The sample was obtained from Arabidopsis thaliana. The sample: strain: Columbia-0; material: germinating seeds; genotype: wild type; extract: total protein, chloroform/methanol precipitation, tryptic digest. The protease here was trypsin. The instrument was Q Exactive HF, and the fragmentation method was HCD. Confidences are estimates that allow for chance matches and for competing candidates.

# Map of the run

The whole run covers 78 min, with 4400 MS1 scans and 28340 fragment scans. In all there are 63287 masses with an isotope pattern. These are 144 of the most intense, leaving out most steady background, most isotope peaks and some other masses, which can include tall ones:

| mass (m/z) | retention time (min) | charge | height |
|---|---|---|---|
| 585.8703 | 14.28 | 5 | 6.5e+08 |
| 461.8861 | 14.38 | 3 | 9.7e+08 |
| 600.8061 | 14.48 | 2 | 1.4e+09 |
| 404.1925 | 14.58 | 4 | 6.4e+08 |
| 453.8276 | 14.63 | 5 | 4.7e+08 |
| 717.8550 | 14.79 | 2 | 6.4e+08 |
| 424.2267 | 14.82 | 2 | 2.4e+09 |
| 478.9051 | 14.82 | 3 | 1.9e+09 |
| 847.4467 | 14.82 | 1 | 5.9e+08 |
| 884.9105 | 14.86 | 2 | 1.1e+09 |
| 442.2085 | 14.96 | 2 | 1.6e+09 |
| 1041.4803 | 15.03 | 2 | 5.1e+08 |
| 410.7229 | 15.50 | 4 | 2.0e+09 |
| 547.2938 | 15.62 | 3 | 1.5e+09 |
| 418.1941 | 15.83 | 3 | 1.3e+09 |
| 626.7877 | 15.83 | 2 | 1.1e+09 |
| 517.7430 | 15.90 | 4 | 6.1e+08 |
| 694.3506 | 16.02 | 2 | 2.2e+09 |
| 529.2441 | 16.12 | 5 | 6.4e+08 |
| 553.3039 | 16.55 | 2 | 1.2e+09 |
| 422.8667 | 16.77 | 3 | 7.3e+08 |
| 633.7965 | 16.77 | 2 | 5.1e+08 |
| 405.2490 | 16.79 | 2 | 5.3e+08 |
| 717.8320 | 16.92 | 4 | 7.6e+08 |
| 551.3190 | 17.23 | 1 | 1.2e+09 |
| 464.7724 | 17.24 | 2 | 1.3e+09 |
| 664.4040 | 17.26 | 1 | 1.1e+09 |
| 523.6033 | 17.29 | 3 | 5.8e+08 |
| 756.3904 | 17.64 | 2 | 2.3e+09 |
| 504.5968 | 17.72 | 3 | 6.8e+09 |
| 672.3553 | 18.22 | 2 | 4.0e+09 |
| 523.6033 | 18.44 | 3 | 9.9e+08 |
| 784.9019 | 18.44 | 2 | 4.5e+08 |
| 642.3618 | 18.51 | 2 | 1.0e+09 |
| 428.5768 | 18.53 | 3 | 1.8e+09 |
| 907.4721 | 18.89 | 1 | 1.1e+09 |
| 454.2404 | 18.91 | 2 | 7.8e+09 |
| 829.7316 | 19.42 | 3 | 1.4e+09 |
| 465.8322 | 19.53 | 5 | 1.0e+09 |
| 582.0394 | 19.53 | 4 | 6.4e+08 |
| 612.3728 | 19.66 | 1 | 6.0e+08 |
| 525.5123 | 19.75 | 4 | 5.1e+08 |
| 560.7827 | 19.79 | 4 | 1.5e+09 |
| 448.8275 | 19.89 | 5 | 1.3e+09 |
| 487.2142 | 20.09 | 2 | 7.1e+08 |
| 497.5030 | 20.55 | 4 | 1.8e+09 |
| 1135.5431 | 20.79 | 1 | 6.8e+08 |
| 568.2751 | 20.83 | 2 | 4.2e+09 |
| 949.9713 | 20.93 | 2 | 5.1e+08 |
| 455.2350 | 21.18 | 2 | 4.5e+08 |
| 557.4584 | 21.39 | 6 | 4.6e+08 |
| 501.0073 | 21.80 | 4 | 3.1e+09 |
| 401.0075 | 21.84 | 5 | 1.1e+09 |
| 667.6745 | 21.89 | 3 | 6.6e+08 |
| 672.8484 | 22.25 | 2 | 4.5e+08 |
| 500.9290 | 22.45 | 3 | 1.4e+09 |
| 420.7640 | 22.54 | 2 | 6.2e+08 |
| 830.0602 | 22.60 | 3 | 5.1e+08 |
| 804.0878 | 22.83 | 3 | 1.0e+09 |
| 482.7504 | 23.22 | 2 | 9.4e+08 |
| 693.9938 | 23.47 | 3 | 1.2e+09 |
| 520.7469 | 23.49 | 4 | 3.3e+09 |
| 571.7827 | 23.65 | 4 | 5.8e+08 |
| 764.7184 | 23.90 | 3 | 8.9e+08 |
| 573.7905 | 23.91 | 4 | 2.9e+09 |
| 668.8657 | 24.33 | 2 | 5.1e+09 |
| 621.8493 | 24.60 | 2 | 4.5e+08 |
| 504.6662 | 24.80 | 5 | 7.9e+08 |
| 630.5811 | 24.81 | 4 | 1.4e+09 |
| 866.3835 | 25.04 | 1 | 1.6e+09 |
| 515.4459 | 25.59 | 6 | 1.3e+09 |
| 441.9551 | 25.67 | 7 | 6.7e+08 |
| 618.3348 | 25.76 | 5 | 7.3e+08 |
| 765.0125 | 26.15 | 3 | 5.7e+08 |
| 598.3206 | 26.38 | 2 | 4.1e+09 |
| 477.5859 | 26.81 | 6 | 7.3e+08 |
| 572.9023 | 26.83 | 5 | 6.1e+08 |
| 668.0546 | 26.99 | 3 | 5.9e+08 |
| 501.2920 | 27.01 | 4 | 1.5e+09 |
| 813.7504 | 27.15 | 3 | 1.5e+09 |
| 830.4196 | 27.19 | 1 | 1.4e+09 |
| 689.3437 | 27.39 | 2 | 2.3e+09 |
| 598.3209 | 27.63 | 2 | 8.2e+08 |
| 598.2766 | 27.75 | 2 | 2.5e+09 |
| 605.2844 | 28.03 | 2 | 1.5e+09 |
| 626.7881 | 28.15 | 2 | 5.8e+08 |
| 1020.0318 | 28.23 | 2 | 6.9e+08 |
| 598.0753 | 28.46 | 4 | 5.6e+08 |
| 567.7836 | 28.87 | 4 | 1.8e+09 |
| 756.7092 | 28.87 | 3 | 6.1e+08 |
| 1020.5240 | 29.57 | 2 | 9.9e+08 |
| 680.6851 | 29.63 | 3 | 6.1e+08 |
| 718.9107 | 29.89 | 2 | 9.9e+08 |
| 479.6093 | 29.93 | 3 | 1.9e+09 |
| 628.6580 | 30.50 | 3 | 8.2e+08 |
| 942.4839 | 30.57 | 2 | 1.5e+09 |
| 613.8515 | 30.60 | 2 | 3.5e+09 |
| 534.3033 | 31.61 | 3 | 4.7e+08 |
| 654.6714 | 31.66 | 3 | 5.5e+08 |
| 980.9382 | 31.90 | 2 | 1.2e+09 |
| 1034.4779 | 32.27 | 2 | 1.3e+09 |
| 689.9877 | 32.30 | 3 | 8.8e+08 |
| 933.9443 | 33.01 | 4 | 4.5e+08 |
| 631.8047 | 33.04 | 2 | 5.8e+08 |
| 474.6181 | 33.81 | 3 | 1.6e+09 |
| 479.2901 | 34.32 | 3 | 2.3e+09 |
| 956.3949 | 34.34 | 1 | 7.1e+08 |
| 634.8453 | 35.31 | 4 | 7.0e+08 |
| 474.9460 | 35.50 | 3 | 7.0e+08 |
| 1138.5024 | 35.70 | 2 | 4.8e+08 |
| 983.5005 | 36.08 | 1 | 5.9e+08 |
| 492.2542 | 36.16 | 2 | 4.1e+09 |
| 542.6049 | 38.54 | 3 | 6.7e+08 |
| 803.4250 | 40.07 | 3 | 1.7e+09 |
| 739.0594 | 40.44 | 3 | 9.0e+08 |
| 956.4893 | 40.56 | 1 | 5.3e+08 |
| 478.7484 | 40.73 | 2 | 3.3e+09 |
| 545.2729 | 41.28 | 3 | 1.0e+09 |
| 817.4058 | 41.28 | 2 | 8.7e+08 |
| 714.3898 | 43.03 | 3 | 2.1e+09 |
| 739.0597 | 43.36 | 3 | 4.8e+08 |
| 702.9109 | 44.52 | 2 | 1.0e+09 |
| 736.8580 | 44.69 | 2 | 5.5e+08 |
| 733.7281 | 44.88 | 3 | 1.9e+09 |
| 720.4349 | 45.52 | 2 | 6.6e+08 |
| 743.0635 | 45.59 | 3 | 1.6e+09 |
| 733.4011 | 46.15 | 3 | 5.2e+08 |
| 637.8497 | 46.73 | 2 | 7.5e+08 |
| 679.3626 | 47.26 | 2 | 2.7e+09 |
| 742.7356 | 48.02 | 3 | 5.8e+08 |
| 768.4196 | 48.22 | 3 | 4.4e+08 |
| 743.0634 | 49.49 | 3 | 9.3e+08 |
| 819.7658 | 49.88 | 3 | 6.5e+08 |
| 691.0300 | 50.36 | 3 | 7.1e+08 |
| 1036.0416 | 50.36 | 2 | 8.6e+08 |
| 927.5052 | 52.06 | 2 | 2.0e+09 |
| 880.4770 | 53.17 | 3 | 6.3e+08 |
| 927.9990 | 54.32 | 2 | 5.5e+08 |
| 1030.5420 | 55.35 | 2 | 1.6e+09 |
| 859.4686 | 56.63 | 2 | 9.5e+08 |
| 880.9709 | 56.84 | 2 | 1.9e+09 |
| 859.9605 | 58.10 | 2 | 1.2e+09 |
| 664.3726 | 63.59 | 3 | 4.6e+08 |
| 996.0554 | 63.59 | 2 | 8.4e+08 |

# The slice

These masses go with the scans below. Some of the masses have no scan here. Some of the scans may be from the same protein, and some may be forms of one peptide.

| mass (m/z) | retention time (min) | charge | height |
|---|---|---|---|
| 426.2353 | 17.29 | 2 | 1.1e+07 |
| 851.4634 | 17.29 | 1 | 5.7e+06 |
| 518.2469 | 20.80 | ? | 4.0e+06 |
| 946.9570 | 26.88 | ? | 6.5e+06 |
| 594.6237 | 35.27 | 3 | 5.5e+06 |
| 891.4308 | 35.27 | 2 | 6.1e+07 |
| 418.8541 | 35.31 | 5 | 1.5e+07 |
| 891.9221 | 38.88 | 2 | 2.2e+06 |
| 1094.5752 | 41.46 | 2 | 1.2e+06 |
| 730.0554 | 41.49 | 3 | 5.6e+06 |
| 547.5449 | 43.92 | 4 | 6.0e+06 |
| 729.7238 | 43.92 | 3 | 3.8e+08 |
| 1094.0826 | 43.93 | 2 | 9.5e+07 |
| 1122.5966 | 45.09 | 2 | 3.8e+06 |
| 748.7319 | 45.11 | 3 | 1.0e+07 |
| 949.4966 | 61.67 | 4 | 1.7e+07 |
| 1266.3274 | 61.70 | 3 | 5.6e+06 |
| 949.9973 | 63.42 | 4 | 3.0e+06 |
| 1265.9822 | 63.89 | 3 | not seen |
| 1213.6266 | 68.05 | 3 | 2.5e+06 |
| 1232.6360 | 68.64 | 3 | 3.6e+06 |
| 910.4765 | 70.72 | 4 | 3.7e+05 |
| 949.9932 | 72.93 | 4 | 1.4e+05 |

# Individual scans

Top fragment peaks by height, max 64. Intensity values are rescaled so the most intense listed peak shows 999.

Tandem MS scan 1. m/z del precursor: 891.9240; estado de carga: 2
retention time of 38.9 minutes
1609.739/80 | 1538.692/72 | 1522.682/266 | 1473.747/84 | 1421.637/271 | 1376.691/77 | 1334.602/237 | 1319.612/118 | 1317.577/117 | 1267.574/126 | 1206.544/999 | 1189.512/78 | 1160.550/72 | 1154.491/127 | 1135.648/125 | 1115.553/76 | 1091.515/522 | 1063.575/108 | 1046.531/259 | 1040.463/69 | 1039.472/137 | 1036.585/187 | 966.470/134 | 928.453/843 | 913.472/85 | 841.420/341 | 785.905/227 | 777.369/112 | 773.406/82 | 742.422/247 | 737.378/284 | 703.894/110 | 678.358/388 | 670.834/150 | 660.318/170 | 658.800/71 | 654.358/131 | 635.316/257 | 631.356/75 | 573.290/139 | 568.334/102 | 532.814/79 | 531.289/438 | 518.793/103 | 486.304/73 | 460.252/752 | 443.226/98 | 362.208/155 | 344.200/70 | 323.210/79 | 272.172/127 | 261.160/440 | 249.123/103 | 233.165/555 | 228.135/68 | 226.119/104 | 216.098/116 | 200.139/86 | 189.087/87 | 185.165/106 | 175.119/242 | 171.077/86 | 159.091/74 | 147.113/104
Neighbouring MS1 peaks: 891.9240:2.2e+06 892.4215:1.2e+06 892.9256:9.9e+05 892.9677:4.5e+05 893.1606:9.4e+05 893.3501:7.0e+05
Candidates: {"LFTSQN(deam)YSYFAPTSR": "99%"}
Source protein: Vicilin-like seed storage protein At3g22640 (PAP85, Q9LUJ7)
Matched peaks:
y10 1206.544
y8 928.453
y4 460.252
a2 233.165
y9 1091.515
b2 261.160
y5 531.289
y6 678.358
y7 841.420
y12 1421.637
y13 1522.682
y1 175.119
y11 1334.602
b3 362.208
y11-NH3 1317.577
internal-SQ 216.098
internal-FT 249.123
y4-NH3 443.226
internal-TS 189.087
internal-TS-H2O 171.077
y10-NH3 1189.512
y11-H2O^2 658.800
b3-H2O 344.200

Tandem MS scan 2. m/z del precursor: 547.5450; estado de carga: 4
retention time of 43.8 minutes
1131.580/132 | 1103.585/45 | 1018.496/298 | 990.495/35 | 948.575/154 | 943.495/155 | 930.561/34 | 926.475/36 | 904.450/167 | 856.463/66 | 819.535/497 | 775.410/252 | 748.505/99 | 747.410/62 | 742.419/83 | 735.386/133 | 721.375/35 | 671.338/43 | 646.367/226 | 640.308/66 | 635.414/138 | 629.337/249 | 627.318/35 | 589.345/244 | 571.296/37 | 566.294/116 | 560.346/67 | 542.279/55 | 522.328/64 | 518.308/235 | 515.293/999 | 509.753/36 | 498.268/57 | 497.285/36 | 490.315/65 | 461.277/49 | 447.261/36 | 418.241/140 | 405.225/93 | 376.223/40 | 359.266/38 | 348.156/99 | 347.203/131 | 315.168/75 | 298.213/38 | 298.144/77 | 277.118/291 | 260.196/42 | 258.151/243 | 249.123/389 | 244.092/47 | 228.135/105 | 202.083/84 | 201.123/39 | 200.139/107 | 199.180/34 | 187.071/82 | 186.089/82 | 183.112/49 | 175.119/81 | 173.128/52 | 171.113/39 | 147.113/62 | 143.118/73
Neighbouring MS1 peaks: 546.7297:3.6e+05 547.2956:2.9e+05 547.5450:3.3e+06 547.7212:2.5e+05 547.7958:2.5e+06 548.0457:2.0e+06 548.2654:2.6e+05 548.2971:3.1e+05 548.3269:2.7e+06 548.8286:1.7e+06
Candidates: {"RTFLAGEENLLSNLNPAATR": "99%"}
Source protein: Vicilin-like seed storage protein At3g22640 (PAP85, Q9LUJ7)
Matched peaks:
y5 515.293
internal-TF 249.123
b9 1018.496
b7 775.410
y6 629.337
b5 589.345
y5^2 258.151
b4 518.308
b6 646.367
b8 904.450
y9 943.495
y4 418.241
b10 1131.580
y3 347.203
b10^2 566.294
internal-NL-CO 200.139
internal-NL 228.135
b3 405.225
internal-SN 202.083
y7 742.419
internal-GE 187.071
y1 175.119
y6^2 315.168
y8 856.463
a4 490.315
a7 747.410
y5-NH3 498.268
internal-LS-CO 173.128
internal-LS-H2O 183.112
internal-EN 244.092
a10 1103.585
internal-LS 201.123
y5-H2O 497.285
y9-NH3 926.475
b9^2 509.753
a9 990.495

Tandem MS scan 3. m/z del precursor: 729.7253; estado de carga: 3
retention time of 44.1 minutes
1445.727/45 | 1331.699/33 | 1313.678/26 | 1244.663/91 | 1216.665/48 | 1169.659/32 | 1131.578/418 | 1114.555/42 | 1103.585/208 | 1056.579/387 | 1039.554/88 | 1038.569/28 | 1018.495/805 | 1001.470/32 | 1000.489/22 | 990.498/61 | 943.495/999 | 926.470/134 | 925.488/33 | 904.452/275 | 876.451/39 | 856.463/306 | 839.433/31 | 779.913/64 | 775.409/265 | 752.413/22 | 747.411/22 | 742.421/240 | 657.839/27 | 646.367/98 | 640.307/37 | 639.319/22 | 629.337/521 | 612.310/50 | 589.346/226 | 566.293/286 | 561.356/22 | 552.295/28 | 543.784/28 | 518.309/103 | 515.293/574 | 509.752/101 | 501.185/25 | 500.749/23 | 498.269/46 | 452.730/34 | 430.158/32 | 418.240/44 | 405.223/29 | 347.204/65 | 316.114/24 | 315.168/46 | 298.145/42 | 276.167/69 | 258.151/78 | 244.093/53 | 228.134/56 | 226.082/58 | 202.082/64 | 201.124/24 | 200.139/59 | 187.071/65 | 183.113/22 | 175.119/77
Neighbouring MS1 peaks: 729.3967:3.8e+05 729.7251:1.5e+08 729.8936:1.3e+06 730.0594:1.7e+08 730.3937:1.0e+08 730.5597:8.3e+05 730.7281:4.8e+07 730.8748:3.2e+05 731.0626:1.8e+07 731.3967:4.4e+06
The same neutral mass as scan 2, at another charge and at about the same time. Recurring here: that scan's y3, y4, y5, y6, y6^2, y7, y8 and y9.
Candidates: {"RTFLAGEENLLSNLNPAATR": "99%"}
Source protein: Vicilin-like seed storage protein At3g22640 (PAP85, Q9LUJ7)
Matched peaks:
y9 943.495
b9 1018.495
y5 515.293
y6 629.337
b10 1131.578
y10 1056.579
y8 856.463
b10^2 566.293
b8 904.452
b7 775.409
y7 742.421
b5 589.346
a10 1103.585
y9-NH3 926.470
b4 518.309
b9^2 509.752
b6 646.367
b11 1244.663
y10-NH3 1039.554
y1 175.119
y2 276.167
internal-GE 187.071
y3 347.204
b14^2 779.913
internal-SN 202.082
a9 990.498
internal-NL-CO 200.139
internal-EN-H2O 226.082
internal-NL 228.134
internal-EN 244.093
y6-NH3 612.310
a11 1216.665
y5-NH3 498.269
y6^2 315.168
b13 1445.727
y4 418.240
b10-NH3 1114.555
b16-H2O^2 876.451
b8^2 452.730
b12 1331.699
y9-H2O 925.488
y11 1169.659
b9-NH3 1001.470
internal-GEEN 430.158
y8-NH3 839.433
b3 405.223
y10-H2O 1038.569
b12-NH3^2 657.839
b12-H2O 1313.678
internal-GEE 316.114
internal-LS 201.124
b9-H2O^2 500.749
b9-H2O 1000.489
internal-LS-H2O 183.113
a7 747.411

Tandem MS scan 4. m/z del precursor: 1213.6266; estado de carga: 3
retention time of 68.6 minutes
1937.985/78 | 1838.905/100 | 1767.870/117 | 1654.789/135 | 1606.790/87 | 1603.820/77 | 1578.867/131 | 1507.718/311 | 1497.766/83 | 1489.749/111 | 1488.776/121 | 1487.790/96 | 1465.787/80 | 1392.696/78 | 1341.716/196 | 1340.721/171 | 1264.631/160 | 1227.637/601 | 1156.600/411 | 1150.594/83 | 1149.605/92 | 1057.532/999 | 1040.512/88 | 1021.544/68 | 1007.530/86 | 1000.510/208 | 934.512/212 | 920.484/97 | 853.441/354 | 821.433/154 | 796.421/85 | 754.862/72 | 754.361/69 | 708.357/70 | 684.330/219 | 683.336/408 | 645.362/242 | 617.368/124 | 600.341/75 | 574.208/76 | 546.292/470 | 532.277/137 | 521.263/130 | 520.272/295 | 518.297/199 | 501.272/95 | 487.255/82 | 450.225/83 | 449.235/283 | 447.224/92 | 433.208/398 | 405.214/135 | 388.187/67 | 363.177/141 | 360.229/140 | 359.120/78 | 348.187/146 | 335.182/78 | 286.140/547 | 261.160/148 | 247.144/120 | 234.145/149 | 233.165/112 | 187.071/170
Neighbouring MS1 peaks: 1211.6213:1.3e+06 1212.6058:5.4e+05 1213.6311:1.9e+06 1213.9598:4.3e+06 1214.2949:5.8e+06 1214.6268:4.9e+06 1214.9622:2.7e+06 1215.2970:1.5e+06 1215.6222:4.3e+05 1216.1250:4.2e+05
Candidates: {"GEVFIVPAGHPFTILSQDQDFIAVGFGIYATNSK": "99%"}
Source protein: Vicilin-like seed storage protein At3g22640 (PAP85, Q9LUJ7)
Matched peaks:
y10 1057.532
y12 1227.637
b3 286.140
b5 546.292
y11 1156.600
y6 683.336
b4 433.208
y8 853.441
y5 520.272
y4 449.235
b6 645.362
y9 1000.510
a5 518.297
y13+i 1341.716
y13 1340.721
b2 187.071
y2 234.145
internal-FI 261.160
y3 348.187
internal-PAGH 363.177
internal-VFI 360.229
a4 405.214
b15 1578.867
a6 617.368
internal-VF 247.144
internal-FI-CO 233.165
y14 1487.790
internal-DFIA 447.224
y10-NH3 1040.512
b10 1007.530
y7 796.421
y28^2 1497.766
b14 1465.787
internal-DQD 359.120
y30^2 1603.820

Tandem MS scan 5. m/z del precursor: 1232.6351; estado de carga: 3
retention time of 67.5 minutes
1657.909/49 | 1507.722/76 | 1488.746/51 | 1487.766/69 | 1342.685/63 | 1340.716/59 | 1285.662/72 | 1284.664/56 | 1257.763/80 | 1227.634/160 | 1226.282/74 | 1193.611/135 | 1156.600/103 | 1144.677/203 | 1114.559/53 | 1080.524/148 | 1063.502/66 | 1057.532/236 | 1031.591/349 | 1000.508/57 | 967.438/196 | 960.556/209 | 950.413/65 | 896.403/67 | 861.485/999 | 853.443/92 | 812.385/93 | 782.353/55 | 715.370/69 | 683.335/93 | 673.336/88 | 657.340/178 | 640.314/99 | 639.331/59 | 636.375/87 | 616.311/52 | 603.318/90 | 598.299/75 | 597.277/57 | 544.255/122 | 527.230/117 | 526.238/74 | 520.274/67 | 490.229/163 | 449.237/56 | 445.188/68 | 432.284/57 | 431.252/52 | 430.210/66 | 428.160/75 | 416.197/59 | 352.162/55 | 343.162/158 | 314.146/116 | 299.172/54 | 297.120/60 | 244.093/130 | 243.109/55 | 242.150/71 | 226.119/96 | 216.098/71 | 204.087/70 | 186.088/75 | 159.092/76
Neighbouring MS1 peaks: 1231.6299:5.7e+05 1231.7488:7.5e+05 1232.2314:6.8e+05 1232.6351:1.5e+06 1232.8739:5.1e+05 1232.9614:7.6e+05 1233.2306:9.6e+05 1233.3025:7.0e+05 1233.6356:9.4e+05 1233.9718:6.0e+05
Candidates: {"(cam)-GEVFIVPAGHPFTILSQDQDFIAVGFGIYATNSK": "40%", "none of these": "60%"}
Source protein: Vicilin-like seed storage protein At3g22640 (PAP85, Q9LUJ7), if the peptide is right
Matched peaks:
y10 1057.532
b4 490.229
y12 1227.634
b3 343.162
b2 244.093
y11 1156.600
internal-PAG 226.119
y6 683.335
y8 853.443
b5 603.318
a2 216.098
y5 520.274
y13 1340.716
y9 1000.508
y4 449.237
y28-H2O^2 1488.746

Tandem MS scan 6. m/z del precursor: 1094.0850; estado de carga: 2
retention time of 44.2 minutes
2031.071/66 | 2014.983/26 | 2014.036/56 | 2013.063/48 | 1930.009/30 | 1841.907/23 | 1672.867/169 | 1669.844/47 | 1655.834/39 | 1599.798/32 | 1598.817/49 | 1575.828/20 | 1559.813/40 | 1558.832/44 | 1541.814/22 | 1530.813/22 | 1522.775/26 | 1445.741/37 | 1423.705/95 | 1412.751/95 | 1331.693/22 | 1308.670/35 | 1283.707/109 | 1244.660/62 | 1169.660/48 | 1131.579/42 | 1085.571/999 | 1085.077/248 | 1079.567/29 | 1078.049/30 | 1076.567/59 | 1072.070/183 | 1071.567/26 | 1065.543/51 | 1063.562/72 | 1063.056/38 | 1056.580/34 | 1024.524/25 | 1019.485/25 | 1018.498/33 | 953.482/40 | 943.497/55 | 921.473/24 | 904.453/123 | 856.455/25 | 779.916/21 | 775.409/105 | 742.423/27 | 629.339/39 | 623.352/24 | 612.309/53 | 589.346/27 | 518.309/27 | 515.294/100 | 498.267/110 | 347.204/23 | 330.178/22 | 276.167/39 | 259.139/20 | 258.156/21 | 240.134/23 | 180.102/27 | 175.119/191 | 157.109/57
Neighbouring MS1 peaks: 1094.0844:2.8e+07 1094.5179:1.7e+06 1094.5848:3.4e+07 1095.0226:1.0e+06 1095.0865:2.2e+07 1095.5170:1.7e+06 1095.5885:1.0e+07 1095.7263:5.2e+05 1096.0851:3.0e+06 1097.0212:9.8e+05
Same neutral mass as scan 3, in a different charge state and at about the same time. Shared peaks include scan 3's y2, y3, y5, y6, y7, y9, y10 and y11.
Candidates: {"RTFLAGEENLLSNLNPAATR": "99%"}
Source protein: Vicilin-like seed storage protein At3g22640 (PAP85, Q9LUJ7)
Matched peaks:
prec-NH3^2 1085.571
prec-H2O^2 1085.077
y1 175.119
b15 1672.867
b8 904.453
y5-NH3 498.267
y12 1283.707
b7 775.409
y5 515.294
y13 1412.751
b11 1244.660
y1-H2O 157.109
y19-NH3 2014.036
y9 943.497
y6-NH3 612.309
y15 1598.817
y11 1169.660
y16 1669.844
b14 1558.832
b10 1131.579
y6 629.339
y2 276.167
b15-NH3 1655.834
b13 1445.741
y10 1056.580
b9 1018.498
y18 1930.009
b5 589.346
b4 518.309
y7 742.423
internal-PAA 240.134
y3 347.204
b12 1331.693
y3-NH3 330.178
b14^2 779.916
b2 258.156
y2-NH3 259.139

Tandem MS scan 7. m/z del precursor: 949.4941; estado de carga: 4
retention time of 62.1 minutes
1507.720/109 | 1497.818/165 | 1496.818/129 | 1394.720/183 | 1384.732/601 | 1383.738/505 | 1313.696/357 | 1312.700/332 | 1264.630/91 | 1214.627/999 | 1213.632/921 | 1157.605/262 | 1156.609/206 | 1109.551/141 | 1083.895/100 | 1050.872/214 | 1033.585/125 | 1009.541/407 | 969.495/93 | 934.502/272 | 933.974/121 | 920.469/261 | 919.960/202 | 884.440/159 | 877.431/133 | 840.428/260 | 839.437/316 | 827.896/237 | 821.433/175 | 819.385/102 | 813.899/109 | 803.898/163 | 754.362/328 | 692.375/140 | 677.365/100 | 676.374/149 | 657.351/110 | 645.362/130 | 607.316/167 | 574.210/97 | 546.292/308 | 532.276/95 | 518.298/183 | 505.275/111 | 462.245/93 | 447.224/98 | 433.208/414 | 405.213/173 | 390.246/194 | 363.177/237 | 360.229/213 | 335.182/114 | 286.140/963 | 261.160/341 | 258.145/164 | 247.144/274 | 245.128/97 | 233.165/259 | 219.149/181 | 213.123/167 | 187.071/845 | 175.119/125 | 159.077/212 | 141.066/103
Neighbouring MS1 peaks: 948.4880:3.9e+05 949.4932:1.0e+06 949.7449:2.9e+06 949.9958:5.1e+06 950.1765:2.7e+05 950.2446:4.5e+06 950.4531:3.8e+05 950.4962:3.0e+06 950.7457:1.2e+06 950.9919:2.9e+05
Against scan 4, this peptide measures about 156.09 Da heavier. Recurring here: that scan's b2, b3, b4, b5 and b6. Moved by the same mass: scan 4's y5 to 676.374 (y6 here), y6 to 839.437 (y7 here), y8 to 1009.541 (y9 here), y9 to 1156.609 (y10 here), y10 to 1213.632 (y11 here).
Candidates: {"GEVFIVPAGHPFTILSQDQDFIAVGFGIYATNSKR": "90%"}
Source protein: Vicilin-like seed storage protein At3g22640 (PAP85, Q9LUJ7)
Matched peaks:
y11+i 1214.627
b3 286.140
y11 1213.632
b2 187.071
y13+i 1384.732
y13 1383.738
b4 433.208
y9 1009.541
y12+i 1313.696
internal-FI 261.160
y12 1312.700
y7 839.437
b5 546.292
internal-VF 247.144
y8-H2O 934.502
y10+i 1157.605
internal-FI-CO 233.165
internal-PAGH 363.177
y29^3 1050.872
internal-VFI 360.229
a2 159.077
y10 1156.609
y3 390.246
y25^2 1394.720
a5 518.298
internal-VF-CO 219.149
y7-H2O 821.433
y11^3 405.213
y11^2 607.316
y14+i 1497.818
a3 258.145
y6 676.374
y13^2 692.375
b6 645.362
y14 1496.818
y1 175.119
y9^2 505.275
y30^3 1083.895
internal-DFIA 447.224
internal-PF 245.128

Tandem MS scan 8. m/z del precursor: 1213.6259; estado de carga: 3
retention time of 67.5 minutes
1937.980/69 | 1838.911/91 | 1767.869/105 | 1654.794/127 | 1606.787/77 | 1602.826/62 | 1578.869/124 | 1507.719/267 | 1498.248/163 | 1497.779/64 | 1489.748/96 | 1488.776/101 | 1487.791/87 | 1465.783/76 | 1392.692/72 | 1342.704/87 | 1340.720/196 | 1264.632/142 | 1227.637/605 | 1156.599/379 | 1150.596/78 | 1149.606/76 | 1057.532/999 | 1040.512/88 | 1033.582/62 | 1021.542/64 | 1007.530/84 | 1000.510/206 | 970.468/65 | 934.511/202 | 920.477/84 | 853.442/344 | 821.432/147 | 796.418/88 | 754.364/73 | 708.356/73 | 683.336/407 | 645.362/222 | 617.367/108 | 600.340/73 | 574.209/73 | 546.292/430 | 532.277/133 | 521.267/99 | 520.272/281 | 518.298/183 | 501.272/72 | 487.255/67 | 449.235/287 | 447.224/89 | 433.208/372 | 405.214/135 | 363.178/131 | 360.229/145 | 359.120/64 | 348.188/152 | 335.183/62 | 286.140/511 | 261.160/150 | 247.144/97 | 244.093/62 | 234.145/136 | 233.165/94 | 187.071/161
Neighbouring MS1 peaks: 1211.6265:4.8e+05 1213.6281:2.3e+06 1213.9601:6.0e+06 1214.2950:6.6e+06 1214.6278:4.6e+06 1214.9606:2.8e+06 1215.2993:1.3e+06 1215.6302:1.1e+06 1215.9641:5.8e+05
Same precursor as scan 4. Shared peaks include that scan's y7, y8, y9, y10, y11, y12, y13 and y14.
Candidates: {"GEVFIVPAGHPFTILSQDQDFIAVGFGIYATNSK": "99%"}
Source protein: Vicilin-like seed storage protein At3g22640 (PAP85, Q9LUJ7)
Matched peaks:
y10 1057.532
y12 1227.637
b3 286.140
b5 546.292
y6 683.336
y11 1156.599
b4 433.208
y8 853.442
y4 449.235
y5 520.272
b6 645.362
y9 1000.510
y13 1340.720
a5 518.298
b2 187.071
y3 348.188
internal-FI 261.160
internal-VFI 360.229
y2 234.145
a4 405.214
internal-PAGH 363.178
b15 1578.869
a6 617.367
internal-VF 247.144
internal-FI-CO 233.165
internal-DFIA 447.224
y10-NH3 1040.512
y7 796.418
y14 1487.791
b10 1007.530
b14 1465.783
internal-DQD 359.120
internal-QD 244.093
y15 1602.826

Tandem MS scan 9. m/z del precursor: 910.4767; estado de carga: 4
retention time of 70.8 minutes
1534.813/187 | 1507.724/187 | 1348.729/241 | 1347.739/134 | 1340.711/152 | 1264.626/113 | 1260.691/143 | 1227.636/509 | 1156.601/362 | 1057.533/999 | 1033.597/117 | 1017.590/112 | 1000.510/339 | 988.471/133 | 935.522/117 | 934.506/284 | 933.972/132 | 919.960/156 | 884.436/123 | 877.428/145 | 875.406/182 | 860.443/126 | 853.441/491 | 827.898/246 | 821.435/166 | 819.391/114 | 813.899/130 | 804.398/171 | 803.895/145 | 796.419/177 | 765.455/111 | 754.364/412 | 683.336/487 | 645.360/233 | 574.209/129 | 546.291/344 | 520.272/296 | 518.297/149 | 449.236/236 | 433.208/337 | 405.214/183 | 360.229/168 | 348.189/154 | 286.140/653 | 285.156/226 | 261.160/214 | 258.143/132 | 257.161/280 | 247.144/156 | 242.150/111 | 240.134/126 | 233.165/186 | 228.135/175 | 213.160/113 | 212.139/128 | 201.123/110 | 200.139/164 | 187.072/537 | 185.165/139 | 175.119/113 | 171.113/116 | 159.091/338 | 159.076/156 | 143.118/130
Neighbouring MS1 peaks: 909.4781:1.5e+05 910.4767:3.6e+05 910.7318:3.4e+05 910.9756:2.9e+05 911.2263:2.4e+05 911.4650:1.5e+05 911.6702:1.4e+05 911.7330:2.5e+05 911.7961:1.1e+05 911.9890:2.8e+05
The same neutral mass as scan 4, in a different charge state, but 2 min later. Recurring here: scan 4's y6, y7, y8, y9, y10, y11, y12 and y13.
Candidates: {"GEVFIVPAGHPFTILSQDQDFIAVGFGIYATNSK": "90%"}
Source protein: Vicilin-like seed storage protein At3g22640 (PAP85, Q9LUJ7)
Matched peaks:
y10 1057.533
b3 286.140
b2 187.072
y12 1227.636
y8 853.441
y6 683.336
y11 1156.601
b5 546.291
y9 1000.510
b4 433.208
y5 520.272
y4 449.236
b6 645.360
internal-FI 261.160
internal-FI-CO 233.165
a4 405.214
y7 796.419
internal-AVG 228.135
internal-VFI 360.229
internal-VF 247.144
a2 159.076
y3 348.189
y13 1340.711
a5 518.297
internal-IV-CO 185.165
a3 258.143
internal-AV-CO 143.118
internal-AV 171.113
internal-IV 213.160
internal-LS 201.123

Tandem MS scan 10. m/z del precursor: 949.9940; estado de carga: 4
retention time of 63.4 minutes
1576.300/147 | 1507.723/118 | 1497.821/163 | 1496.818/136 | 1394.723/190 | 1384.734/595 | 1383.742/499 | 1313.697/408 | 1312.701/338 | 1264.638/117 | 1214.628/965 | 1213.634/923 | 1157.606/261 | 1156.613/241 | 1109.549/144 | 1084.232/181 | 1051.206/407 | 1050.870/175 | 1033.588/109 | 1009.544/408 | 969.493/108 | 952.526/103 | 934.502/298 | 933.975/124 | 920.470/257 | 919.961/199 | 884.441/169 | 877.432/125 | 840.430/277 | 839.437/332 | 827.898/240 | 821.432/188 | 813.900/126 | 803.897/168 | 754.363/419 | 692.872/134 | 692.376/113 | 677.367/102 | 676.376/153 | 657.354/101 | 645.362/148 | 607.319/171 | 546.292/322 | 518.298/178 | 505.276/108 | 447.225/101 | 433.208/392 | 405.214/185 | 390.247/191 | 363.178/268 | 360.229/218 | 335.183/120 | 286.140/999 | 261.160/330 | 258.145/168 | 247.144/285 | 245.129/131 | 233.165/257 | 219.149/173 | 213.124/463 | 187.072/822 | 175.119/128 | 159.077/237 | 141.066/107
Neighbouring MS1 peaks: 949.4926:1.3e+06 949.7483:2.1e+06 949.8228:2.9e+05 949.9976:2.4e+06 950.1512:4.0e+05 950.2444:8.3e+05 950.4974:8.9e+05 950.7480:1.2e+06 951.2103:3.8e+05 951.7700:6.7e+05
Candidates: {"GEVFIVPAGHPFTILSQ(deam)DQDFIAVGFGIYATNSKR at M+1": "40%", "GEVFIVPAGHPFTILSQDQ(deam)DFIAVGFGIYATNSKR at M+1": "40%", "GEVFIVPAGHPFTILSQDQDFIAVGFGIYATNSKR at M+2": "5%"}
The 1 Da shift has two readings: isotope or deamidation.
Source protein: Vicilin-like seed storage protein At3g22640 (PAP85, Q9LUJ7)
Matched peaks (first sequence):
b3 286.140
y11+i 1214.628
y11 1213.634
b2 187.072
y13+i 1384.734
y13 1383.742
y12+i 1313.697
y9 1009.544
y29^3 1051.206
b4 433.208
y12 1312.701
y7 839.437
internal-FI 261.160
b5 546.292
internal-VF 247.144
internal-PAGH 363.178
internal-FI-CO 233.165
y10 1156.613
a2 159.077
internal-VFI 360.229
y3 390.247
y7-H2O 821.432
y11^3 405.214
y30^3 1084.232
a5 518.298
internal-VF-CO 219.149
y11^2 607.319
a3 258.145
y14+i 1497.821
y6 676.376
b6 645.362
y29^2 1576.300
y20^2 1109.549
y14 1496.818
y13^2+i 692.872
internal-PF 245.129
y1 175.119
y23-NH3^2 1264.638
y13^2 692.376
y9^2 505.276
y8 952.526
internal-DFIA 447.225

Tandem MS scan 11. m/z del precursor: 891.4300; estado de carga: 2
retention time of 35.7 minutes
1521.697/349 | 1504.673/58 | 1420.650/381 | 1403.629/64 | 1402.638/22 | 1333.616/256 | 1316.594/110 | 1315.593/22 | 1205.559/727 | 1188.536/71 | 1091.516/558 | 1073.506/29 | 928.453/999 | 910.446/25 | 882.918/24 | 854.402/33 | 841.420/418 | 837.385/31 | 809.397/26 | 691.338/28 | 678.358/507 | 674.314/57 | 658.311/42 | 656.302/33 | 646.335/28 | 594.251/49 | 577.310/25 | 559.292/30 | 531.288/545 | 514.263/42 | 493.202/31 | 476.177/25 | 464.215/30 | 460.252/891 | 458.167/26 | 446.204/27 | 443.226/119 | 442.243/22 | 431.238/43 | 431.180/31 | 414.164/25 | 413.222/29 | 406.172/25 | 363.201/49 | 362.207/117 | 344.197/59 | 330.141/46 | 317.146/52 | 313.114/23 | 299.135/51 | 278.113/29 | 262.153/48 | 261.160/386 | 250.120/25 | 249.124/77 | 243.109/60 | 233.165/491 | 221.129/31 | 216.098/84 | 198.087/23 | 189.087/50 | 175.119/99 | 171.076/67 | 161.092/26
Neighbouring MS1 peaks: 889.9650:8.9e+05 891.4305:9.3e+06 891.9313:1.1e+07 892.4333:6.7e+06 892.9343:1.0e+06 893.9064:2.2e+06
Compared with scan 1, this peptide measures about 0.99 Da lighter. Shared peaks include scan 1's b3, y1, y4, y5, y6, y7, y8 and y9. Shifted by that mass: scan 1's y10 to 1205.559, y11 to 1333.616, y12 to 1420.650, y13 to 1521.697.
Candidates: {"LFTSQNYSYFAPTSR": "99%"}
Source protein: Vicilin-like seed storage protein At3g22640 (PAP85, Q9LUJ7)
Matched peaks:
y8 928.453
y4 460.252
y10 1205.559
y9 1091.516
y5 531.288
y6 678.358
a2 233.165
y7 841.420
b2 261.160
y12 1420.650
y13 1521.697
y11 1333.616
y4-NH3 443.226
b3 362.207
y11-NH3 1316.594
y1 175.119
internal-SQ 216.098
internal-FT 249.124
y10-NH3 1188.536
internal-TS-H2O 171.076
y12-NH3 1403.629
internal-QN 243.109
b3-H2O 344.197
y13-NH3 1504.673
b6-NH3 674.314
internal-TSQ 317.146
internal-TSQ-H2O 299.135
internal-TS 189.087
y3 363.201
y2 262.153
internal-SQN 330.141
y11-H2O^2 658.311
y5-NH3 514.263
b7 854.402
internal-SQNY 493.202
b7-NH3 837.385
internal-FT-CO 221.129
b5-H2O 559.292
internal-FTSQ 464.215
internal-NY 278.113
y9-H2O 1073.506
b6 691.338
internal-TS-CO 161.092
internal-QNY 406.172
internal-NY-CO 250.120
y8-H2O 910.446
internal-YSY 414.164
prec-NH3^2 882.918
internal-SQ-H2O 198.087
y4-H2O 442.243
b12-NH3 1402.638

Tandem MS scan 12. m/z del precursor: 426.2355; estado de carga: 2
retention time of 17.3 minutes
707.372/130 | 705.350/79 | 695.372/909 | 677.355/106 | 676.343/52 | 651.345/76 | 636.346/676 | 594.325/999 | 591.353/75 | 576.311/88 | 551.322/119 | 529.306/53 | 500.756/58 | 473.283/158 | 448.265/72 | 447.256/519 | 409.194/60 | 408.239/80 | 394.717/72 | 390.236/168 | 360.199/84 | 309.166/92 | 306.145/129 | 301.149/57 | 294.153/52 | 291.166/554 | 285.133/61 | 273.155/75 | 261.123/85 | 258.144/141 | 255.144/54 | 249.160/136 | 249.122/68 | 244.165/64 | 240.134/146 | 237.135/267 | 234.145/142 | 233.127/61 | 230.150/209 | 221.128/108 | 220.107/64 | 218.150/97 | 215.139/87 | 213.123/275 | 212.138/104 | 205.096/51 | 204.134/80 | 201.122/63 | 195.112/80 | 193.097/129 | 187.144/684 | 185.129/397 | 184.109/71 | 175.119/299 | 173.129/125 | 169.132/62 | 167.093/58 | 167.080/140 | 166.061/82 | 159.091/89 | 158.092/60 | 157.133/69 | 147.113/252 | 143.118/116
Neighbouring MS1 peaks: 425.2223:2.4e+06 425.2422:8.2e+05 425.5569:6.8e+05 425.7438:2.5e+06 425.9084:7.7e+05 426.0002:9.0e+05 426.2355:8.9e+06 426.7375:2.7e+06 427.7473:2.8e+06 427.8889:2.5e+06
Candidates: {"(cam)-VTFGVGSK": "85%", "none of these": "15%"}
Source protein: Vicilin-like seed storage protein At3g22640 (PAP85, Q9LUJ7)
Matched peaks:
y6 594.325
y7 695.372
y3 291.166
y5 447.256
y1 147.113
a2 230.150
y4 390.236
b2-H2O 240.134
y2 234.145
b2 258.144
internal-TFG 306.145
internal-TF-CO 221.128
y7-H2O 677.355
y6-H2O 576.311
b7 705.350
y3-H2O 273.155
internal-TF 249.122
internal-GVGS 301.149
internal-FG 205.096

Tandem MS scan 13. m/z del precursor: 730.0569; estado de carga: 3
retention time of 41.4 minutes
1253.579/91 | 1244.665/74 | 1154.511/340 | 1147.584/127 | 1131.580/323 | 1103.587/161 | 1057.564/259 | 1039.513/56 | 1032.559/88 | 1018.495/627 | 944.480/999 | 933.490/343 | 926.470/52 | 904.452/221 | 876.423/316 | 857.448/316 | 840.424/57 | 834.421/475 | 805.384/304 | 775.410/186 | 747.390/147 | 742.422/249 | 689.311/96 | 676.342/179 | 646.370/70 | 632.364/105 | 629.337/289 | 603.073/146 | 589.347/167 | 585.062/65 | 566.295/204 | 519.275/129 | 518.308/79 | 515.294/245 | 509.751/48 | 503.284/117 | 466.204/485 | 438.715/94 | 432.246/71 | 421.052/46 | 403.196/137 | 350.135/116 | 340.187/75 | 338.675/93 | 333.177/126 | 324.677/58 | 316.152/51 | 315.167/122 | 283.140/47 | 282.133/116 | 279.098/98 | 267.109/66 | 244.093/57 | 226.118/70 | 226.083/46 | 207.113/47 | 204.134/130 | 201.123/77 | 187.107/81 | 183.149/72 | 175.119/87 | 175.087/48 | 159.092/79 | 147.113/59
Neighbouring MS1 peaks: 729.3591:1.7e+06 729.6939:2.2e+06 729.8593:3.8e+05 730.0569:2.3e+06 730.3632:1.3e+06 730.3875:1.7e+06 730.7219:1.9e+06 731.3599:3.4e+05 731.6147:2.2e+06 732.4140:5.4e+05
Against scan 6, the neutral mass is about 0.99 Da heavier. Recurring here: scan 6's b8, b9, b10, b11, y1, y5, y6 and y7. Moved by the same mass: scan 6's y9 to 944.480, y10 to 1057.564.
Candidates: {"RTFLAGEENLLSN(deam)LNPAATR": "99%"}
Source protein: Vicilin-like seed storage protein At3g22640 (PAP85, Q9LUJ7)
Matched peaks:
y9 944.480
b9 1018.495
b10 1131.580
y8 857.448
y6 629.337
y10 1057.564
y7 742.422
y5 515.294
b8 904.452
b10^2 566.295
b7 775.410
b5 589.347
a10 1103.587
y1 175.119
b4 518.308
internal-LS 201.123
b11 1244.665
b6 646.370
internal-EN 244.093
y8-NH3 840.424
y9-H2O 926.470
internal-LSN(deam) 316.152
b9^2 509.751
internal-NPA 283.140
internal-EN-H2O 226.083

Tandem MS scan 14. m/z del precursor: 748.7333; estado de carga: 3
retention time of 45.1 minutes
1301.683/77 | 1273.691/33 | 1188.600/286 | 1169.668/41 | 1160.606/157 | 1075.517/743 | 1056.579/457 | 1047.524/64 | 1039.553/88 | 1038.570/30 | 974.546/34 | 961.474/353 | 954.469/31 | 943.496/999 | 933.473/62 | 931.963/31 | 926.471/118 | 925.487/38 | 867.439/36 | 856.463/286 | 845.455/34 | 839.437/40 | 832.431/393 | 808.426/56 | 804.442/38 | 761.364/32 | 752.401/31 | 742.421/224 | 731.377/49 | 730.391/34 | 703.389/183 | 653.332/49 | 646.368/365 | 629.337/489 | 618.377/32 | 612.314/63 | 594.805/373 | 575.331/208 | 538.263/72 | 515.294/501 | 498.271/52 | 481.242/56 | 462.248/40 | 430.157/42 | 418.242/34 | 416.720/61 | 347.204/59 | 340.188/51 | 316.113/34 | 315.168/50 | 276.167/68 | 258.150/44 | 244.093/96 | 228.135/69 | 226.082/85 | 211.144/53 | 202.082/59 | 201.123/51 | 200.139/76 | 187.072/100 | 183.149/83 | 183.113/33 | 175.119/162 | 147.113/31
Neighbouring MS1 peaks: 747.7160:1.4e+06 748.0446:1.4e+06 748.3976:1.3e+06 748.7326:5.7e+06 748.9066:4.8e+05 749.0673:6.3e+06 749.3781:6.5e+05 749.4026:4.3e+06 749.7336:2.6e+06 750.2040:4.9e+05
Against scan 6, the neutral mass is about 57.02 Da heavier. Shared peaks include scan 6's y2, y3, y5, y6, y7, y9, y10 and y11. Shifted by that mass: that scan's b4 to 575.331, b5 to 646.368, b7 to 832.431, b8 to 961.474, b9 to 1075.517.
Candidates: {"(cam)-RTFLAGEENLLSNLNPAATR": "60%", "none of these": "40%"}
Source protein: Vicilin-like seed storage protein At3g22640 (PAP85, Q9LUJ7), if the peptide is right
Matched peaks:
y9 943.496
b9 1075.517
y5 515.294
y6 629.337
y10 1056.579
b7 832.431
b10^2 594.805
b5 646.368
b8 961.474
b10 1188.600
y8 856.463
y7 742.421
b4 575.331
b6 703.389
y1 175.119
a10 1160.606
y9-NH3 926.471
internal-GE 187.072
internal-EN 244.093
y10-NH3 1039.553
internal-EN-H2O 226.082
b11 1301.683
internal-NL-CO 200.139
b9^2 538.263
internal-NL 228.135
y2 276.167
a9 1047.524
y6-NH3 612.314
a8 933.473
b7^2 416.720
y3 347.204
internal-SN 202.082
b14^2 808.426
b8^2 481.242
y5-NH3 498.271
internal-LS 201.123
internal-LSN 315.168
y5^2 258.150
internal-GEEN 430.157
y11 1169.668
y8-NH3 839.437
b3 462.248
y9-H2O 925.487
a7 804.442
internal-GEE 316.113
y4 418.242
internal-LS-H2O 183.113
a11 1273.691
a5 618.377
y10-H2O 1038.570

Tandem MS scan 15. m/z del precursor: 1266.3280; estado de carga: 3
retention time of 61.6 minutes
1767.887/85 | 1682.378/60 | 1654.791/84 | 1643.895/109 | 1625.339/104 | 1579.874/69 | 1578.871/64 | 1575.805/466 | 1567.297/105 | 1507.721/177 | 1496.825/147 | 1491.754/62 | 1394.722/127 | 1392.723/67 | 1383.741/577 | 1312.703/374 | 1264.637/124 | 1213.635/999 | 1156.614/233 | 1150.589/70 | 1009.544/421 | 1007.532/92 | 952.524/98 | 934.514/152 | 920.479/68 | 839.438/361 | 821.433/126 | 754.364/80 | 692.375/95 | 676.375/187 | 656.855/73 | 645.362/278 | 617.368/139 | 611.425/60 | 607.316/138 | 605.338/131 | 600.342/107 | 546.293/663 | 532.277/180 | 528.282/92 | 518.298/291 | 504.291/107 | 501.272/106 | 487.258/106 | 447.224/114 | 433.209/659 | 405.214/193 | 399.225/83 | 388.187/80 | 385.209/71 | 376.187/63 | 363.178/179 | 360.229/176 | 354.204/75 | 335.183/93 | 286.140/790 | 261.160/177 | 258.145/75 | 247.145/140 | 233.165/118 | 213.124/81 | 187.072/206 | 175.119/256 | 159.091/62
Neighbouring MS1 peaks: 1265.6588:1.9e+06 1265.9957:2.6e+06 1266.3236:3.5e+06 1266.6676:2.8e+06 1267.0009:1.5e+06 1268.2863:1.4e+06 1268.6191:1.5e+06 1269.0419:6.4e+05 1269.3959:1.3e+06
Candidates: {"GEVFIVPAGHPFTILSQDQDFIAVGFGIYATNSKR at M+2": "99%"}
Source protein: Vicilin-like seed storage protein At3g22640 (PAP85, Q9LUJ7)
Matched peaks:
y11 1213.635
b3 286.140
b5 546.293
b4 433.209
y13 1383.741
y29^2 1575.805
y9 1009.544
y12 1312.703
y7 839.438
a5 518.298
b6 645.362
y1 175.119
y10 1156.614
b2 187.072
a4 405.214
y6 676.375
internal-PAGH 363.178
internal-FI 261.160
internal-VFI 360.229
y8-H2O 934.514
y14 1496.825
internal-VF 247.145
a6 617.368
y11^2 607.316
y5 605.338
y25^2 1394.722
y7-H2O 821.433
internal-FI-CO 233.165
internal-DFIA 447.224
y15 1643.895
y4 504.291
y29-NH3^2 1567.297
y30^2 1625.339
y8 952.524
y13^2 692.375
b5-H2O 528.282
b10 1007.532
a3 258.145
y12^2 656.855
b15+i 1579.874
b15 1578.871
internal-EVF 376.187
y27^2 1491.754

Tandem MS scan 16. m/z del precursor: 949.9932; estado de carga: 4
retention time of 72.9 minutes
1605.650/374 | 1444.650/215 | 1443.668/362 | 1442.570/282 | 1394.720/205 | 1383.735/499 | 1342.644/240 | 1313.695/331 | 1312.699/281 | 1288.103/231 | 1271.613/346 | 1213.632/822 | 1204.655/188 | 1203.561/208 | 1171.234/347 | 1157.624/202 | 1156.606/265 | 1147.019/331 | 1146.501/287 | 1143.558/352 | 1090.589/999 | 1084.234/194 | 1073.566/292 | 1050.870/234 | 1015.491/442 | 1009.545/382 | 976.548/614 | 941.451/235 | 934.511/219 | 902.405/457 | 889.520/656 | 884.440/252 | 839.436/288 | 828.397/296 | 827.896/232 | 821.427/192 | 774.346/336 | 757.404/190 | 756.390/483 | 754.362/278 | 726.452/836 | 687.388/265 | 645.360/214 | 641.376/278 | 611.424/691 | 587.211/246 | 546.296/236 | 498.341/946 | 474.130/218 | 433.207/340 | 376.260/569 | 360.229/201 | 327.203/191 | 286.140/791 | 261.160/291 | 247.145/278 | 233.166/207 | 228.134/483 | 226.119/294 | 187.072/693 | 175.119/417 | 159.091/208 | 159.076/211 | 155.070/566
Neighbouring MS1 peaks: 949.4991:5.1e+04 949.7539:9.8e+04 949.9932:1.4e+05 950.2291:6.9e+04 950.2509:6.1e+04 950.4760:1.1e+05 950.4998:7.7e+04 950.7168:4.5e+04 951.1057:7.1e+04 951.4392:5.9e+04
Candidates: {"GEVFIVPAGHPFTILSQ(deam)DQDFIAVGFGIYATNSKR at M+1": "45%", "GEVFIVPAGHPFTILSQDQ(deam)DFIAVGFGIYATNSKR at M+1": "45%"}
Source protein: Vicilin-like seed storage protein At3g22640 (PAP85, Q9LUJ7)
Matched peaks (first sequence):
y11 1213.632
b3 286.140
b2 187.072
y13 1383.735
internal-AVG 228.134
y1 175.119
y9 1009.545
b4 433.207
y12+i 1313.695
internal-PAG 226.119
y7 839.436
y12 1312.699
y10 1156.606
b5 546.296
y8-H2O 934.511
b6 645.360
a2 159.076
internal-VFI 360.229
y30^3 1084.234
y7-H2O 821.427

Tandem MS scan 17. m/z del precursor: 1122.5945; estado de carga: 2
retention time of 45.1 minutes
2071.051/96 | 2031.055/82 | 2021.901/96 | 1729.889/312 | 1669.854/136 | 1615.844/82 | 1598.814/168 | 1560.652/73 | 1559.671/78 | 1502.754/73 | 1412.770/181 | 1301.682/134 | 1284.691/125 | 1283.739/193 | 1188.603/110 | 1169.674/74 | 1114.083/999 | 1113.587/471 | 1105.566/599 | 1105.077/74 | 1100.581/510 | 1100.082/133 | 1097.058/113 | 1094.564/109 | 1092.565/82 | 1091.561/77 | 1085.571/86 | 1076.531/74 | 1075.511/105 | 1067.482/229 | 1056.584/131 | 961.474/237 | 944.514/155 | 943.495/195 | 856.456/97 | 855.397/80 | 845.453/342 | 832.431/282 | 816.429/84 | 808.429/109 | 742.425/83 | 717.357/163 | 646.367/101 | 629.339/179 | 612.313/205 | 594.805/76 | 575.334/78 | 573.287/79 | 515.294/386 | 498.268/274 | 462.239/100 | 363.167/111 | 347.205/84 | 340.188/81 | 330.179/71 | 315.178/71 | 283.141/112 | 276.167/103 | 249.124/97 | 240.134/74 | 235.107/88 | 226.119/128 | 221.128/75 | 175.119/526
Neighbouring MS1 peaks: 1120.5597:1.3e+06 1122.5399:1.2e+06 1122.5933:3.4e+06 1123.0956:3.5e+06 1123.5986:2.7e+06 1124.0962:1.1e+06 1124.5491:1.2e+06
Against scan 6, this peptide measures about 57.02 Da heavier. Recurring here: that scan's y5, y6, y7, y9, y10, y11, y15 and y16. Moved by the same mass: scan 6's b2 to 315.178, b4 to 575.334, b5 to 646.367, b7 to 832.431, b8 to 961.474.
Candidates: {"(cam)-RTFLAGEENLLSNLNPAATR": "90%"}
Source protein: Vicilin-like seed storage protein At3g22640 (PAP85, Q9LUJ7)
Matched peaks:
prec-NH3^2 1114.083
y1 175.119
prec-H2O^2 1113.587
y5 515.294
b15 1729.889
b7 832.431
y5-NH3 498.268
b8 961.474
y6-NH3 612.313
y9 943.495
y6 629.339
y15 1598.814
y16 1669.854
b11 1301.682
y10 1056.584
internal-NPA 283.141
b10 1188.603
b14^2 808.429
b9 1075.511
y2 276.167
b5 646.367
internal-TF 249.124
y3 347.205
y7 742.425
y19 2031.055
b14 1615.844
b4 575.334
b10^2 594.805
internal-TF-CO 221.128
internal-PAA 240.134
y11 1169.674
b13 1502.754
b2 315.178
y3-NH3 330.179

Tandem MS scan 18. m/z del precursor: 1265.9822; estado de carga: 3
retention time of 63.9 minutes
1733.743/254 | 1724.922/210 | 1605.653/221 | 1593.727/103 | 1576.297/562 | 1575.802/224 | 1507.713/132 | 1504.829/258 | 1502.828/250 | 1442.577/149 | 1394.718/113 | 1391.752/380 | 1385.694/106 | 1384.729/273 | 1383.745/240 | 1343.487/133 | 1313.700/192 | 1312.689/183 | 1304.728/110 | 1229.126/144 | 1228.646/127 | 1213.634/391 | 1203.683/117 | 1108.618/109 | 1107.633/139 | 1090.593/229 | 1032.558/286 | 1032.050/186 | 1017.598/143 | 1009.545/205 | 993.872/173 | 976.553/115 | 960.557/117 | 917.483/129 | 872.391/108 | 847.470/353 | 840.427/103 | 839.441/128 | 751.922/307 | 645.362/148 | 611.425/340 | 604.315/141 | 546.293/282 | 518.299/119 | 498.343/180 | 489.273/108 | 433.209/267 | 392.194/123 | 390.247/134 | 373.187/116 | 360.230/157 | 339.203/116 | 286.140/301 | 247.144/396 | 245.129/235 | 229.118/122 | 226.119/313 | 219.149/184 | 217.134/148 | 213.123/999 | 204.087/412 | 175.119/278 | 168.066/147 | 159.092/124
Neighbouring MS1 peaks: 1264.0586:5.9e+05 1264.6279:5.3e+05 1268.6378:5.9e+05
Candidates: {"GEVFIVPAGHPFTILSQDQDFIAVGFGIYATNSKR at M+1": "65%", "GEVFIVPAGHPFTILSQDQ(deam)DFIAVGFGIYATNSKR": "10%", "GEVFIVPAGHPFTILSQ(deam)DQDFIAVGFGIYATNSKR": "10%"}
The 1 Da shift has two readings: isotope or deamidation.
Source protein: Vicilin-like seed storage protein At3g22640 (PAP85, Q9LUJ7)
Matched peaks (first sequence):
y29^2+i 1576.297
y11 1213.634
internal-PAG 226.119
b3 286.140
b5 546.293
y1 175.119
b4 433.209
y13 1383.745
y29^2 1575.802
y9 1009.545
y12+i 1313.700
y12 1312.689
internal-VFI 360.230
b6 645.362
y3 390.247
y7 839.441
a5 518.299
y25^2 1394.718
internal-EVFI 489.273

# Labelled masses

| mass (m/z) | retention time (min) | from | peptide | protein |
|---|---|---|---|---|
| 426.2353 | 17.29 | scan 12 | (cam)-VTFGVGSK | PAP85 |
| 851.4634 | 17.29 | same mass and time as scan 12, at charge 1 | (cam)-VTFGVGSK | PAP85 |
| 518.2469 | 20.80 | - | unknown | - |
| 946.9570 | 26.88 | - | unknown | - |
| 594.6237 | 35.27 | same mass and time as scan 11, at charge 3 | LFTSQNYSYFAPTSR | PAP85 |
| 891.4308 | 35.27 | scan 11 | LFTSQNYSYFAPTSR | PAP85 |
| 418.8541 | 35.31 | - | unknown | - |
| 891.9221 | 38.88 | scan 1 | LFTSQN(deam)YSYFAPTSR | PAP85 |
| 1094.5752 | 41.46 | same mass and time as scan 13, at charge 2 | RTFLAGEENLLSN(deam)LNPAATR | PAP85 |
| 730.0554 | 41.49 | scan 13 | RTFLAGEENLLSN(deam)LNPAATR | PAP85 |
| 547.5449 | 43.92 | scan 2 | RTFLAGEENLLSNLNPAATR | PAP85 |
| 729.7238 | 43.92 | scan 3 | RTFLAGEENLLSNLNPAATR | PAP85 |
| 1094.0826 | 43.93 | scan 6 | RTFLAGEENLLSNLNPAATR | PAP85 |
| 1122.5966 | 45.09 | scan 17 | (cam)-RTFLAGEENLLSNLNPAATR | PAP85 |
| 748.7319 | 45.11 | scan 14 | (cam)-RTFLAGEENLLSNLNPAATR (uncertain) | PAP85, if the peptide is right |
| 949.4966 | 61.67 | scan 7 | GEVFIVPAGHPFTILSQDQDFIAVGFGIYATNSKR | PAP85 |
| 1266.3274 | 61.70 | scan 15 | GEVFIVPAGHPFTILSQDQDFIAVGFGIYATNSKR at M+2 | PAP85 |
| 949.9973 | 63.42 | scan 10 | GEVFIVPAGHPFTILSQ(deam)DQDFIAVGFGIYATNSKR at M+1 (uncertain) | PAP85 |
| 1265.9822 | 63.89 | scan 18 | GEVFIVPAGHPFTILSQDQDFIAVGFGIYATNSKR at M+1 (uncertain) | PAP85 |
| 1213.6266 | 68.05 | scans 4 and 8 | GEVFIVPAGHPFTILSQDQDFIAVGFGIYATNSK | PAP85 |
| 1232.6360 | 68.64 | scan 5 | (cam)-GEVFIVPAGHPFTILSQDQDFIAVGFGIYATNSK (only a guess) | PAP85, if the peptide is right |
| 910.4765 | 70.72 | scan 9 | GEVFIVPAGHPFTILSQDQDFIAVGFGIYATNSK | PAP85 |
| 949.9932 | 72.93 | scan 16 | GEVFIVPAGHPFTILSQ(deam)DQDFIAVGFGIYATNSKR at M+1 (uncertain) | PAP85 |

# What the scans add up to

- Scans 1, 2, 3, 4, 6, 7, 8, 9, 10, 11, 12, 13, 15, 16, 17 and 18: 5 peptides of Vicilin-like seed storage protein At3g22640 (PAP85, Q9LUJ7). These scans cover residues 384-445 and 450-464 of its 486 residues. Scans 5 and 14 may belong here too.